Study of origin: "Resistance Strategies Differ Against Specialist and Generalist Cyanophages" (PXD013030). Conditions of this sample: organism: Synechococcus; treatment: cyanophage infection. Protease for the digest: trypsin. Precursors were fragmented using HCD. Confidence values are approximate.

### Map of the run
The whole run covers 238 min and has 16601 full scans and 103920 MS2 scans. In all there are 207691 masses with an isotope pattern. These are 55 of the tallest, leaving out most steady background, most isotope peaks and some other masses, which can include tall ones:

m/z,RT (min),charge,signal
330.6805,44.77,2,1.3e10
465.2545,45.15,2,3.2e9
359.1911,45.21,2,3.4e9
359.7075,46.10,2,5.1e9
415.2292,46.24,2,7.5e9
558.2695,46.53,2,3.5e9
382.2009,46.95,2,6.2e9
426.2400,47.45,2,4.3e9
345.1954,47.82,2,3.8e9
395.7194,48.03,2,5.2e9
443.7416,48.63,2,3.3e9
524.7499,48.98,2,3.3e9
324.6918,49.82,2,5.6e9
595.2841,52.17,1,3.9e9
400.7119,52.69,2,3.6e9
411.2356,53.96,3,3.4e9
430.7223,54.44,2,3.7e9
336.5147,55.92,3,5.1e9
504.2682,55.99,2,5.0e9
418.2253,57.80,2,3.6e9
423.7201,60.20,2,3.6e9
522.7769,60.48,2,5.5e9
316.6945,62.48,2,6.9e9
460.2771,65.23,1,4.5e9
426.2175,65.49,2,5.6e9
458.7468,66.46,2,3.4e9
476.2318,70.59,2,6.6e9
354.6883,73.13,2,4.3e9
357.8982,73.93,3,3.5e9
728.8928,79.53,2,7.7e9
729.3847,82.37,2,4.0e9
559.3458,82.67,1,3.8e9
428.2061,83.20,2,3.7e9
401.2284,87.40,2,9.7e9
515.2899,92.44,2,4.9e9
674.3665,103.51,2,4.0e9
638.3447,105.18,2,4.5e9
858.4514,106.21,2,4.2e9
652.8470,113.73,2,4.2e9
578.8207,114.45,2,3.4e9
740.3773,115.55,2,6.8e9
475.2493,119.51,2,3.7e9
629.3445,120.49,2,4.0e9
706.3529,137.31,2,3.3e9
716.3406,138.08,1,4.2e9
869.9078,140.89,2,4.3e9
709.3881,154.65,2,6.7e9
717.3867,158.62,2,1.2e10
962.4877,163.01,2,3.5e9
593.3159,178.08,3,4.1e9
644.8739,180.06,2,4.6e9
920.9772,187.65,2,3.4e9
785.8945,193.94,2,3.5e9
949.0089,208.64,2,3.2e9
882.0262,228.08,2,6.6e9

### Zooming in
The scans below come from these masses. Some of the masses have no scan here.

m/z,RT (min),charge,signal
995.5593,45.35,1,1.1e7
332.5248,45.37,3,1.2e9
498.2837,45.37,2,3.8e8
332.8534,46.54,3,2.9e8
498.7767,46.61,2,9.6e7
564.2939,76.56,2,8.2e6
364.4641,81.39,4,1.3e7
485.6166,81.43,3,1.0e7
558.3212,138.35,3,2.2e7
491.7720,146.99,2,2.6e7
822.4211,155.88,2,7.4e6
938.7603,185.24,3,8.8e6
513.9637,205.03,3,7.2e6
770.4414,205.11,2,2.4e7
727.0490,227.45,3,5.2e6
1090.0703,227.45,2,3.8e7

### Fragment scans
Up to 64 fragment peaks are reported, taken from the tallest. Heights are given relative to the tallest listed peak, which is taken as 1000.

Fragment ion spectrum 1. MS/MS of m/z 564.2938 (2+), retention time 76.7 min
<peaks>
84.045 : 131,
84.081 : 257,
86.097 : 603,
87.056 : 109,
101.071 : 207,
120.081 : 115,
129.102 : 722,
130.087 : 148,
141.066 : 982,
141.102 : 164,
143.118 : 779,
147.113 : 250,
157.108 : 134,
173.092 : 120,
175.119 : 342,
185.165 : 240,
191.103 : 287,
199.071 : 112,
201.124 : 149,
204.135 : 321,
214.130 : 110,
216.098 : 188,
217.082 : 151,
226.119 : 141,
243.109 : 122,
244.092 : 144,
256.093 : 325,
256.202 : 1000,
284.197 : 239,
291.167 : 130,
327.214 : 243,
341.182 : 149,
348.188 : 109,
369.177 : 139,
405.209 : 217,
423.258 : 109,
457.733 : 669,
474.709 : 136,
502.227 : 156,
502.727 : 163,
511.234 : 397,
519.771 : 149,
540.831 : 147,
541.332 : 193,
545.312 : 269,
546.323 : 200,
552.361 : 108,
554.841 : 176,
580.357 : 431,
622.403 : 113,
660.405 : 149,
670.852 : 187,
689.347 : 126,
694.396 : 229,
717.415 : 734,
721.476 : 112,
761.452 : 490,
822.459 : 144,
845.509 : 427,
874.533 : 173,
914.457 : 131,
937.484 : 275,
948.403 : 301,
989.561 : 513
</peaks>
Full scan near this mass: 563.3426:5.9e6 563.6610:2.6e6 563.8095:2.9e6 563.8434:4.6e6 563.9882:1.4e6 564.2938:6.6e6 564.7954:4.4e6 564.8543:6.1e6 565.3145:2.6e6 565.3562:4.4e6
Ranked matches:
  GRLPGVNQDTA (secure)
Marked peaks: [(191.10, "y2 +TA"), (914.46, "y9"), (214.13, "b2 +GR"), (327.21, "b3 +L"), (580.36, "b6 +PGV"), (694.40, "b7 +N"), (822.46, "b8 +Q"), (937.48, "b9 +D"), (519.77, "b10 2+ +T"), (173.09, "y2-H2O"), (552.36, "a6"), (84.05, "imm. Q-NH3"), (86.10, "imm. L/I"), (87.06, "imm. N"), (101.07, "imm. Q")]

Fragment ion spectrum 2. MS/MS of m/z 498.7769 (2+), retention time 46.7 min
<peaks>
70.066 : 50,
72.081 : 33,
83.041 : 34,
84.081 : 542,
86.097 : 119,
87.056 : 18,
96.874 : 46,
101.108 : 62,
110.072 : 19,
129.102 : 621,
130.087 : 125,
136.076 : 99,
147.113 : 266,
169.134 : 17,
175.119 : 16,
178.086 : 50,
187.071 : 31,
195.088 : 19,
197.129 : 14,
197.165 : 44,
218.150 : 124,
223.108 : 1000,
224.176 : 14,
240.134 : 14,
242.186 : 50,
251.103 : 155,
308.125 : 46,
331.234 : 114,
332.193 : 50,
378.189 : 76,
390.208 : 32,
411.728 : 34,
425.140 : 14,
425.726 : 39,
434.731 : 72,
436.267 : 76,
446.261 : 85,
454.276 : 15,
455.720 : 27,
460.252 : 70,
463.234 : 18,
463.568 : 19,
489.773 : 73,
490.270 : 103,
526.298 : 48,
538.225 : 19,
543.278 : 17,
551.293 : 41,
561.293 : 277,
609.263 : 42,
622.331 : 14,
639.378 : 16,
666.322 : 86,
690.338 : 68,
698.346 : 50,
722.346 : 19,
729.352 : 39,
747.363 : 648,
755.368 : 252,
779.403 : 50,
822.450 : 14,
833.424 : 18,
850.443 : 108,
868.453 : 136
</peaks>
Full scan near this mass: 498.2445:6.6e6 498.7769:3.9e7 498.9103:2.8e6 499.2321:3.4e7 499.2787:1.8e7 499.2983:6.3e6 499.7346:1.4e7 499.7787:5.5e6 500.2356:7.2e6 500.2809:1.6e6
Ranked matches:
  KLGHN[+0.9840]DLAK (secure)
Marked peaks: [(147.11, "y1 +K"), (218.15, "y2 +A"), (331.23, "y3 +L"), (446.26, "y4 +D"), (561.29, "y5 +N[+0.9840]"), (698.35, "y6 +H"), (755.37, "y7 +G"), (378.19, "y7 2+"), (868.45, "y8 +L"), (434.73, "y8 2+"), (242.19, "b2 +KL"), (436.27, "b4 +GH"), (551.29, "b5 +N[+0.9840]"), (666.32, "b6 +D"), (779.40, "b7 +L"), (390.21, "b7 2+"), (850.44, "b8 +A"), (425.73, "b8 2+"), (129.10, "y1-H2O"), (130.09, "y1-NH3"), (543.28, "y5-H2O"), (224.18, "b2-H2O"), (101.11, "a1"), (822.45, "a8"), (489.77, "precursor-H2O 2+"), (490.27, "precursor-NH3 2+"), (425.14, "internal GHN[+0.9840]D"), (84.08, "imm. K-NH3"), (86.10, "imm. L/I"), (110.07, "imm. H")]

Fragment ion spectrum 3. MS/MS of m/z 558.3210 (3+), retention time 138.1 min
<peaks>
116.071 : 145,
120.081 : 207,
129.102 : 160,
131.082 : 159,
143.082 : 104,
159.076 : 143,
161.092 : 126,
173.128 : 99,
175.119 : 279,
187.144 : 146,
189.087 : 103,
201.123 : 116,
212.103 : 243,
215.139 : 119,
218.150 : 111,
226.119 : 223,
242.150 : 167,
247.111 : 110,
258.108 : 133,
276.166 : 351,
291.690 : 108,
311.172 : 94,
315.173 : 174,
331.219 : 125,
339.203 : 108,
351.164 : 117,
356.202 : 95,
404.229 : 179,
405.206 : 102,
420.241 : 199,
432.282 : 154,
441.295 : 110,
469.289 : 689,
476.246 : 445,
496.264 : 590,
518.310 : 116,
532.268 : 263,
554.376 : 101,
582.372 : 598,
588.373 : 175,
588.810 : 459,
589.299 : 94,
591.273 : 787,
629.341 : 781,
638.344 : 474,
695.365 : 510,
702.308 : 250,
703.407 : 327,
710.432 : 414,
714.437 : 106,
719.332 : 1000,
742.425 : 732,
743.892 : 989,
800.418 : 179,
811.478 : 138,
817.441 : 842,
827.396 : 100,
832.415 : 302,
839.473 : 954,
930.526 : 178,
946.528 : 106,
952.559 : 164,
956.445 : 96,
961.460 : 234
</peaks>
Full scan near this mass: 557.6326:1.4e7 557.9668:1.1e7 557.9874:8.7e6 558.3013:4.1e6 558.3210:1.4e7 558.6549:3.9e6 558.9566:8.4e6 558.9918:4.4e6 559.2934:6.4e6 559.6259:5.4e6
Ranked matches: no confident match
Part of the spectrum fits: RQAILQELQDAETR/3 at m/z 557.63, with y1 175.12, y2 276.17, b3 356.20, y3 405.21, b4 469.29, y4 476.25, b5 582.37, y5 591.27, b6 710.43, y6 719.33, y7 832.42, b7 839.47, b8 952.56, y8 961.46

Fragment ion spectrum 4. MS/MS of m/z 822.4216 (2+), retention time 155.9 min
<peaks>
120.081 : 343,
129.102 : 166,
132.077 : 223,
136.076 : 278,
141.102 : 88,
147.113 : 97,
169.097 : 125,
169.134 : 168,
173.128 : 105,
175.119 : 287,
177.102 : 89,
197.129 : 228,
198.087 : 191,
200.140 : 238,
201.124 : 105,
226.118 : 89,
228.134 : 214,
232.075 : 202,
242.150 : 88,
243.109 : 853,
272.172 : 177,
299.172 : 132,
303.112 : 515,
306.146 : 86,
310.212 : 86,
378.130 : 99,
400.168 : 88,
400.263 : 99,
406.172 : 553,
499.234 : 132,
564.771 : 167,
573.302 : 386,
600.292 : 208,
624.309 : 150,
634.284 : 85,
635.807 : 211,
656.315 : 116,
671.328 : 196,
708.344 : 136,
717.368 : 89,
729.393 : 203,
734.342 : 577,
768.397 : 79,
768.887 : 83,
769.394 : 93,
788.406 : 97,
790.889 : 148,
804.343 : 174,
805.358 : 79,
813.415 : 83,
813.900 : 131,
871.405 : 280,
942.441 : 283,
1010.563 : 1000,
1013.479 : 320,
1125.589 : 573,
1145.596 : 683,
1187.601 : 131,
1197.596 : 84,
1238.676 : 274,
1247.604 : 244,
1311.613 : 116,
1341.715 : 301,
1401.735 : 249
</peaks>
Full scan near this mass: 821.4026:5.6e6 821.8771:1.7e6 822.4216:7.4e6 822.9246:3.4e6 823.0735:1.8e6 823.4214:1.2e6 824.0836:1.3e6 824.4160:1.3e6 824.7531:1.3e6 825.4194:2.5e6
Ranked matches:
  [+57.0215]-GQYIDPALSELQPR (favoured)
Marked peaks: [(175.12, "y1 +R"), (272.17, "y2 +P"), (729.39, "y6"), (1010.56, "y9 +PAL"), (1125.59, "y10 +D"), (1238.68, "y11 +I"), (1401.74, "y12 +Y"), (243.11, "b2 +[+57.0215]-GQ"), (406.17, "b3 +Y"), (634.28, "b5 +ID"), (813.42, "precursor-H2O 2+"), (136.08, "imm. Y")]

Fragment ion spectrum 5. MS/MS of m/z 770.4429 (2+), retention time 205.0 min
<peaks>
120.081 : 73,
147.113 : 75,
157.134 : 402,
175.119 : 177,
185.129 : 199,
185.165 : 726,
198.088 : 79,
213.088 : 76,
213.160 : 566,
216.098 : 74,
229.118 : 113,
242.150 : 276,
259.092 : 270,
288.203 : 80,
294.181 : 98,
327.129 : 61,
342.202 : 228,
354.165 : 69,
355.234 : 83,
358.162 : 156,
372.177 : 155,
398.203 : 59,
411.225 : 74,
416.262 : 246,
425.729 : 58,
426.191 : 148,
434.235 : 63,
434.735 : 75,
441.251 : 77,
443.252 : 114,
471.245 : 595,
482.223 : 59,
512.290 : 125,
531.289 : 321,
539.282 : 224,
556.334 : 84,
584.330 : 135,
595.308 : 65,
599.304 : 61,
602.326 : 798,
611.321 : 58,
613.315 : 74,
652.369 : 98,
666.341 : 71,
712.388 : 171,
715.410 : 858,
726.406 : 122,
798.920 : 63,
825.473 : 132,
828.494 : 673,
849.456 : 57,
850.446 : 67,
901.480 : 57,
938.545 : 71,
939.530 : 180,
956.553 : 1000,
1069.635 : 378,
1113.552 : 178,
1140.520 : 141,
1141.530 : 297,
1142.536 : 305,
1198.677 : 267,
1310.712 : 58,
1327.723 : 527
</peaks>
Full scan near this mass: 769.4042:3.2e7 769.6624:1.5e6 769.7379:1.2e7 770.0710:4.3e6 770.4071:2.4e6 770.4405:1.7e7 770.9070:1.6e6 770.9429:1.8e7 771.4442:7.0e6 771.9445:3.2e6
Ranked matches:
  IVEEIQLLADQLR (secure)
Marked peaks: [(175.12, "y1 +R"), (288.20, "y2 +L"), (416.26, "y3 +Q"), (531.29, "y4 +D"), (602.33, "y5 +A"), (715.41, "y6 +L"), (828.49, "y7 +L"), (956.55, "y8 +Q"), (1069.64, "y9 +I"), (1198.68, "y10 +E"), (1327.72, "y11 +E"), (213.16, "b2 +IV"), (342.20, "b3 +E"), (471.25, "b4 +E"), (584.33, "b5 +I"), (712.39, "b6 +Q"), (825.47, "b7 +L"), (939.53, "y8-NH3"), (185.17, "a2"), (443.25, "a4"), (556.33, "a5"), (157.13, "internal LA-CO"), (185.13, "internal LA"), (229.12, "internal VE"), (242.15, "internal IQ"), (259.09, "internal EE"), (354.17, "internal EEI-H2O"), (355.23, "internal IQL"), (358.16, "internal VEE"), (372.18, "internal EEI")]

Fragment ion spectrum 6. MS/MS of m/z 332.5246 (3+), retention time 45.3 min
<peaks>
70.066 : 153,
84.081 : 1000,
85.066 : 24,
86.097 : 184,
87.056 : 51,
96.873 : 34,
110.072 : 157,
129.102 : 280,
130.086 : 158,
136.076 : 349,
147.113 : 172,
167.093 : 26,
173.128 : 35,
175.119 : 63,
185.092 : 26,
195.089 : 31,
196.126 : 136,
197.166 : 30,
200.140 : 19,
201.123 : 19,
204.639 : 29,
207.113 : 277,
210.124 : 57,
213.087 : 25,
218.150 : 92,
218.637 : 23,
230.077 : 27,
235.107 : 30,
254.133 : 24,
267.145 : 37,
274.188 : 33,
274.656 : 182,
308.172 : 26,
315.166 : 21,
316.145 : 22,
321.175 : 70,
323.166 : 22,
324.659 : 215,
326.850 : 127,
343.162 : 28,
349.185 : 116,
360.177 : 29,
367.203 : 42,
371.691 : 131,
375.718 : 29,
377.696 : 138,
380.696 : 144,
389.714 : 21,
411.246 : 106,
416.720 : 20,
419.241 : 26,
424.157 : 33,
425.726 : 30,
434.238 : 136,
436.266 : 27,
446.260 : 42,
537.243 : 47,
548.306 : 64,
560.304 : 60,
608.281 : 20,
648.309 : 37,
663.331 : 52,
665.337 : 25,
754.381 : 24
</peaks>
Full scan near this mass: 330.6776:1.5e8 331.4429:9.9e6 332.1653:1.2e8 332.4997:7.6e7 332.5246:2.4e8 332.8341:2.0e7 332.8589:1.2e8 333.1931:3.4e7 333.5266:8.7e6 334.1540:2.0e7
Relative to scan 2, the neutral mass is about 0.99 Da lighter. The peaks in common include that scan's b4, y1, y2 and y4. Shifted by that mass, divided by the ion's charge: that scan's b6 to 665.34, b7 2+ to 389.71, y5 to 560.30, y7 to 754.38, y7 2+ to 377.70.
Ranked matches:
  KLGHNDLAK (probable)
Marked peaks: [(147.11, "y1 +K"), (218.15, "y2 +A"), (446.26, "y4 +DL"), (560.30, "y5 +N"), (349.19, "y6 2+ +H"), (754.38, "y7 +G"), (377.70, "y7 2+"), (434.24, "y8 2+ +L"), (436.27, "b4"), (218.64, "b4 2+"), (665.34, "b6 +ND"), (389.71, "b7 2+ +L"), (129.10, "y1-H2O"), (130.09, "y1-NH3"), (200.14, "y2-H2O"), (201.12, "y2-NH3"), (425.73, "y8-NH3 2+"), (419.24, "b4-NH3"), (210.12, "b4-NH3 2+"), (267.15, "b5-NH3 2+"), (648.31, "b6-NH3"), (324.66, "b6-NH3 2+"), (416.72, "b8-NH3 2+"), (326.85, "precursor-NH3 3+"), (308.17, "internal LGH"), (343.16, "internal NDL"), (424.16, "internal GHND"), (84.08, "imm. K-NH3"), (86.10, "imm. L/I"), (87.06, "imm. N"), (110.07, "imm. H")]

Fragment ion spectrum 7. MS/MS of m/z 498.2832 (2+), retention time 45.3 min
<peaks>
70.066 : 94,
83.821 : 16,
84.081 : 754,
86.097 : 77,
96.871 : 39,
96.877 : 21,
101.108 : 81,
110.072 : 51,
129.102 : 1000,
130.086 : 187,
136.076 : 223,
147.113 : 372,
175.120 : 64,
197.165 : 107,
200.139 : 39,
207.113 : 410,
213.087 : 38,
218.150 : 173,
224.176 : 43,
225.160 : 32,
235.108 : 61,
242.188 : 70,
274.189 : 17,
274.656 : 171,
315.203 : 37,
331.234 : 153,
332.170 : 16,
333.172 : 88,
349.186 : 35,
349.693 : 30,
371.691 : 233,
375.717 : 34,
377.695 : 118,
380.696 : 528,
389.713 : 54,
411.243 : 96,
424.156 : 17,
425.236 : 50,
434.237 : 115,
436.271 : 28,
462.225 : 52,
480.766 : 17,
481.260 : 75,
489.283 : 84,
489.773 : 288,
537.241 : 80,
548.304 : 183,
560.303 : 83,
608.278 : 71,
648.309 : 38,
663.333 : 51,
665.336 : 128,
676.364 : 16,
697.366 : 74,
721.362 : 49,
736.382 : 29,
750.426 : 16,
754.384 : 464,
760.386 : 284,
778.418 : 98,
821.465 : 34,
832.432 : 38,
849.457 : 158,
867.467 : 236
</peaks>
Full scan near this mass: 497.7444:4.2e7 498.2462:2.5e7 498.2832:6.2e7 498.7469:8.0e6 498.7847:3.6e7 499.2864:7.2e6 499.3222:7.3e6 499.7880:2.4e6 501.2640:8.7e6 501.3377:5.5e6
Same neutral mass as scan 6, in a different charge state and at about the same time. Shared peaks include that scan's b7 2+, y1, y2, y5, y6 2+, y7, y7 2+ and y8 2+.
Ranked matches:
  KLGHNDLAK (probable)
Marked peaks: [(147.11, "y1 +K"), (218.15, "y2 +A"), (331.23, "y3 +L"), (560.30, "y5 +ND"), (697.37, "y6 +H"), (349.19, "y6 2+"), (754.38, "y7 +G"), (377.70, "y7 2+"), (867.47, "y8 +L"), (434.24, "y8 2+"), (242.19, "b2 +KL"), (436.27, "b4 +GH"), (665.34, "b6 +ND"), (333.17, "b6 2+"), (778.42, "b7 +L"), (389.71, "b7 2+"), (849.46, "b8 +A"), (425.24, "b8 2+"), (129.10, "y1-H2O"), (130.09, "y1-NH3"), (200.14, "y2-H2O"), (224.18, "b2-H2O"), (225.16, "b2-NH3"), (648.31, "b6-NH3"), (832.43, "b8-NH3"), (101.11, "a1"), (750.43, "a7"), (821.47, "a8"), (489.28, "precursor-H2O 2+"), (489.77, "precursor-NH3 2+"), (424.16, "internal GHND"), (84.08, "imm. K-NH3"), (86.10, "imm. L/I"), (110.07, "imm. H")]

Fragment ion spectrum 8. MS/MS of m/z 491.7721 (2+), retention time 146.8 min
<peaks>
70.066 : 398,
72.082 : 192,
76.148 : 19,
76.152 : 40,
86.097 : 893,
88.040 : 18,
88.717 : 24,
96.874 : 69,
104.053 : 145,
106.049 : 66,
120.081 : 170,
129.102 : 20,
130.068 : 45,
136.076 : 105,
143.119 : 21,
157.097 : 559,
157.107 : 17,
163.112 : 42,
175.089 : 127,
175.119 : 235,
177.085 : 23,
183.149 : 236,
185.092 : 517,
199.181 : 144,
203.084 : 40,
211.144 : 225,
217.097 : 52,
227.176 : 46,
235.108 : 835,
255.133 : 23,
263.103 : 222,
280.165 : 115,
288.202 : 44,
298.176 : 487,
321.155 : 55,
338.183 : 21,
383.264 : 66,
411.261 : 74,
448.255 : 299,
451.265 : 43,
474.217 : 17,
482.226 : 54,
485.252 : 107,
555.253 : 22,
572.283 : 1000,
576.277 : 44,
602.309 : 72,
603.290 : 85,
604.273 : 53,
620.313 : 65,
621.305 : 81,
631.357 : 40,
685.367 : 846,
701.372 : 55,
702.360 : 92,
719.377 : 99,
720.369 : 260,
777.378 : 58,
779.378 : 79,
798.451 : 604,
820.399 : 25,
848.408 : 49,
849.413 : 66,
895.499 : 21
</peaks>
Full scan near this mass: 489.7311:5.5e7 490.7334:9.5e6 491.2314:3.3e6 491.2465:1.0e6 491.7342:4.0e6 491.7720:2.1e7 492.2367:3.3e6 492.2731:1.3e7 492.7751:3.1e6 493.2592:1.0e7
Ranked matches:
  SPLISFYR (secure)
Marked peaks: [(175.12, "y1 +R"), (338.18, "y2 +Y"), (485.25, "y3 +F"), (572.28, "y4 +S"), (685.37, "y5 +I"), (798.45, "y6 +L"), (895.50, "y7 +P"), (448.26, "y7 2+"), (185.09, "b2 +SP"), (298.18, "b3 +L"), (411.26, "b4 +I"), (157.11, "y1-H2O"), (321.16, "y2-NH3"), (555.25, "y4-NH3"), (280.17, "b3-H2O"), (157.10, "a2"), (383.26, "a4"), (183.15, "internal PL-CO"), (199.18, "internal LI-CO"), (211.14, "internal PL"), (217.10, "internal SF-H2O"), (227.18, "internal LI"), (235.11, "internal SF"), (70.07, "imm. P"), (86.10, "imm. L/I"), (120.08, "imm. F"), (136.08, "imm. Y")]

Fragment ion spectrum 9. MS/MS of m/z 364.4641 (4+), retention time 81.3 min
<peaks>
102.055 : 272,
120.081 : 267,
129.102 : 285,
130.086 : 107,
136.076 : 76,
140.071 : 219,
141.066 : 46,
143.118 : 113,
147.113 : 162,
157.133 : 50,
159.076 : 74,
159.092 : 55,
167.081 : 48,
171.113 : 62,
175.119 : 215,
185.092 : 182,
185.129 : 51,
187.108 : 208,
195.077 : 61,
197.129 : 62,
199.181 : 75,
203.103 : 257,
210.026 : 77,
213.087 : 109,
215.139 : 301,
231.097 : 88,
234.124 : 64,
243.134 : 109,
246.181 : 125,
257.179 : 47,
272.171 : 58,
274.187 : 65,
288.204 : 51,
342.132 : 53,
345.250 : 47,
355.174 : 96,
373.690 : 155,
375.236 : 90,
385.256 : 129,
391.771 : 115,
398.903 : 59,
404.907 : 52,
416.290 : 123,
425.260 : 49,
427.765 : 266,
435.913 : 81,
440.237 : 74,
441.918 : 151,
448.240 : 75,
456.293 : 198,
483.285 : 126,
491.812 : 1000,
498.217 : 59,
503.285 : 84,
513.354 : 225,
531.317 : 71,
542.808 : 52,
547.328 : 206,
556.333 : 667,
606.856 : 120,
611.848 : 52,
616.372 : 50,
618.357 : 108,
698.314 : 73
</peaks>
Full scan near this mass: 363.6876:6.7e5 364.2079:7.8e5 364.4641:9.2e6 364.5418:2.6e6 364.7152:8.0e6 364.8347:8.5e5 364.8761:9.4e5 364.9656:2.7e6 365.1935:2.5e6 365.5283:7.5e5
Ranked matches:
  LETEAERLPLRK (secure)
Marked peaks: [(147.11, "y1 +K"), (513.35, "y4 +PLR"), (257.18, "y4 2+"), (391.77, "y6 2+ +RL"), (456.29, "y7 2+ +E"), (491.81, "y8 2+ +A"), (556.33, "y9 2+ +E"), (606.86, "y10 2+ +T"), (404.91, "y10 3+"), (243.13, "b2 +LE"), (129.10, "y1-H2O"), (130.09, "y1-NH3"), (547.33, "y9-H2O 2+"), (215.14, "a2"), (102.06, "imm. E")]

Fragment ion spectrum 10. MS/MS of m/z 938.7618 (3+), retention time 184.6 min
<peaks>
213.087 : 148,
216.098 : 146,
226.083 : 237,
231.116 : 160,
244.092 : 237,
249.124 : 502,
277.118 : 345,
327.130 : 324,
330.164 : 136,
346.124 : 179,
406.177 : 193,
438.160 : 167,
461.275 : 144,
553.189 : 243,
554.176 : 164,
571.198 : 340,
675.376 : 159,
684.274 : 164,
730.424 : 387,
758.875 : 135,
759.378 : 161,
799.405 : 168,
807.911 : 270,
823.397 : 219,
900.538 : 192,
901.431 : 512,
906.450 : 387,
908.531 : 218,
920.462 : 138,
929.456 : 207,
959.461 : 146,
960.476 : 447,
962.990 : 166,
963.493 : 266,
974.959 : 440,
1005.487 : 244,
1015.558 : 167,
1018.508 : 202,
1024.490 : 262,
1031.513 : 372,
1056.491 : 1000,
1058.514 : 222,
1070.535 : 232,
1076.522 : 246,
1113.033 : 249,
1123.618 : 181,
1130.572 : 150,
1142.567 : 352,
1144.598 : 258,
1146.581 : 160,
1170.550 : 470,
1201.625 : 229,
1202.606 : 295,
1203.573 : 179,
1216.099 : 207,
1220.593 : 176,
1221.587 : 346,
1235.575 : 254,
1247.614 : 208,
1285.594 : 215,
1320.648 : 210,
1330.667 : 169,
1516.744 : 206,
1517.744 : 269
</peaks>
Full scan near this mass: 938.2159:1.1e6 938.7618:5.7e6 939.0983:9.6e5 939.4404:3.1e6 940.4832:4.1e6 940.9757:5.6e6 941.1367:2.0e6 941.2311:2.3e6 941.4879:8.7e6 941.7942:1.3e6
Ranked matches:
  ENTEDIYM[+15.9949]GVEWEADDAVGQELRK at M+1 (secure)
Marked peaks: [(730.42, "y6"), (900.54, "y8 +AV"), (1015.56, "y9 +D"), (1130.57, "y10 +D"), (1201.63, "y11 +A"), (1330.67, "y12 +E"), (1516.74, "y13 +W"), (758.88, "y13 2+"), (823.40, "y14 2+ +E"), (901.43, "y16 2+ +GV"), (974.96, "y17 2+ +M[+15.9949]"), (1056.49, "y18 2+ +Y"), (1113.03, "y19 2+ +I"), (1170.55, "y20 2+ +D"), (1285.59, "y22 2+ +TE"), (244.09, "b2 +EN"), (1024.49, "y18-CH4SO 2+"), (226.08, "b2-H2O"), (327.13, "b3-H2O"), (571.20, "b5-H2O"), (216.10, "a2"), (346.12, "internal TED"), (759.38, "y13 2+ iso1"), (1517.74, "y13 iso1")]

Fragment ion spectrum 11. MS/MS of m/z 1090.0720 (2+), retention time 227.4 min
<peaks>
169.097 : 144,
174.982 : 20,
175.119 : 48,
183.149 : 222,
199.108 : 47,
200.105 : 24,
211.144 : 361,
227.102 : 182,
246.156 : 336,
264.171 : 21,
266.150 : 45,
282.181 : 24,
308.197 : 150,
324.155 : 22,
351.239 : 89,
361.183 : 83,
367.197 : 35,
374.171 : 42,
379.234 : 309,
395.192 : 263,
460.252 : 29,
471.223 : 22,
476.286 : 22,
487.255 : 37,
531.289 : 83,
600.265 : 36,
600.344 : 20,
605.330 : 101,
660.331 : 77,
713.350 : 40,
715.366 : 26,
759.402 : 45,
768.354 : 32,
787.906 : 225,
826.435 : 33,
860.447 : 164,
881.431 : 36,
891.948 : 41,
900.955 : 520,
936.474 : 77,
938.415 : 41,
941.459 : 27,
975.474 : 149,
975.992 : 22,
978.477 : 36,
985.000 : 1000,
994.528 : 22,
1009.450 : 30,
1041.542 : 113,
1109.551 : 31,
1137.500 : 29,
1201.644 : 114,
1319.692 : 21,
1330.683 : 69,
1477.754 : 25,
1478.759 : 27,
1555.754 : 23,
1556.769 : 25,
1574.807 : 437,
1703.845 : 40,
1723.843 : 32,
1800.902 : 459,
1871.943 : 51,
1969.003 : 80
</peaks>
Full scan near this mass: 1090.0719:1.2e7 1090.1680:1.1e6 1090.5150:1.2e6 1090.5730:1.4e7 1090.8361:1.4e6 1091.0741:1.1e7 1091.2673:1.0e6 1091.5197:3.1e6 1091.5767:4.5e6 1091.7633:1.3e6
Ranked matches:
  PLPAPEPFELLDTVEAVDAR (secure)
Marked peaks: [(175.12, "y1 +R"), (246.16, "y2 +A"), (361.18, "y3 +D"), (460.25, "y4 +V"), (531.29, "y5 +A"), (660.33, "y6 +E"), (759.40, "y7 +V"), (860.45, "y8 +T"), (975.47, "y9 +D"), (1201.64, "y11 +LL"), (1330.68, "y12 +E"), (1477.75, "y13 +F"), (1574.81, "y14 +P"), (787.91, "y14 2+"), (1703.85, "y15 +E"), (1800.90, "y16 +P"), (900.96, "y16 2+"), (1871.94, "y17 +A"), (936.47, "y17 2+"), (1969.00, "y18 +P"), (985.00, "y18 2+"), (1041.54, "y19 2+ +L"), (211.14, "b2 +PL"), (308.20, "b3 +P"), (379.23, "b4 +A"), (476.29, "b5 +P"), (605.33, "b6 +E"), (1319.69, "b12"), (891.95, "y16-H2O 2+"), (975.99, "y18-H2O 2+"), (183.15, "a2"), (351.24, "a4"), (169.10, "internal PA"), (199.11, "internal PE-CO"), (227.10, "internal PE"), (266.15, "internal PAP"), (282.18, "internal LPA"), (324.16, "internal PEP"), (374.17, "internal EPF"), (395.19, "internal PAPE"), (471.22, "internal PEPF"), (487.26, "internal PFEL"), (600.27, "internal PEPFE"), (600.34, "internal PFELL"), (713.35, "internal PEPFEL"), (715.37, "internal PFELLD"), (1478.76, "y13 iso1")]

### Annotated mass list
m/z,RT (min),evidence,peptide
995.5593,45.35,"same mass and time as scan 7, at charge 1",KLGHNDLAK
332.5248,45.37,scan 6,KLGHNDLAK
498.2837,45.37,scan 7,KLGHNDLAK
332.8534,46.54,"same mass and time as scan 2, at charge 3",KLGHN[+0.9840]DLAK
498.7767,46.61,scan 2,KLGHN[+0.9840]DLAK
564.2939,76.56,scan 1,GRLPGVNQDTA
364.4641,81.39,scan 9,LETEAERLPLRK
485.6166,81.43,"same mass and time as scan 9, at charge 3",LETEAERLPLRK
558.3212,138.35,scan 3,unknown
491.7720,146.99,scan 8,SPLISFYR
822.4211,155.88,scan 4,[+57.0215]-GQYIDPALSELQPR (uncertain)
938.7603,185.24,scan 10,ENTEDIYM[+15.9949]GVEWEADDAVGQELRK at M+1
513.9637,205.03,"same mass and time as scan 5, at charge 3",IVEEIQLLADQLR
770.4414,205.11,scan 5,IVEEIQLLADQLR
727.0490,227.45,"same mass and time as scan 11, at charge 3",PLPAPEPFELLDTVEAVDAR
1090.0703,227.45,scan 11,PLPAPEPFELLDTVEAVDAR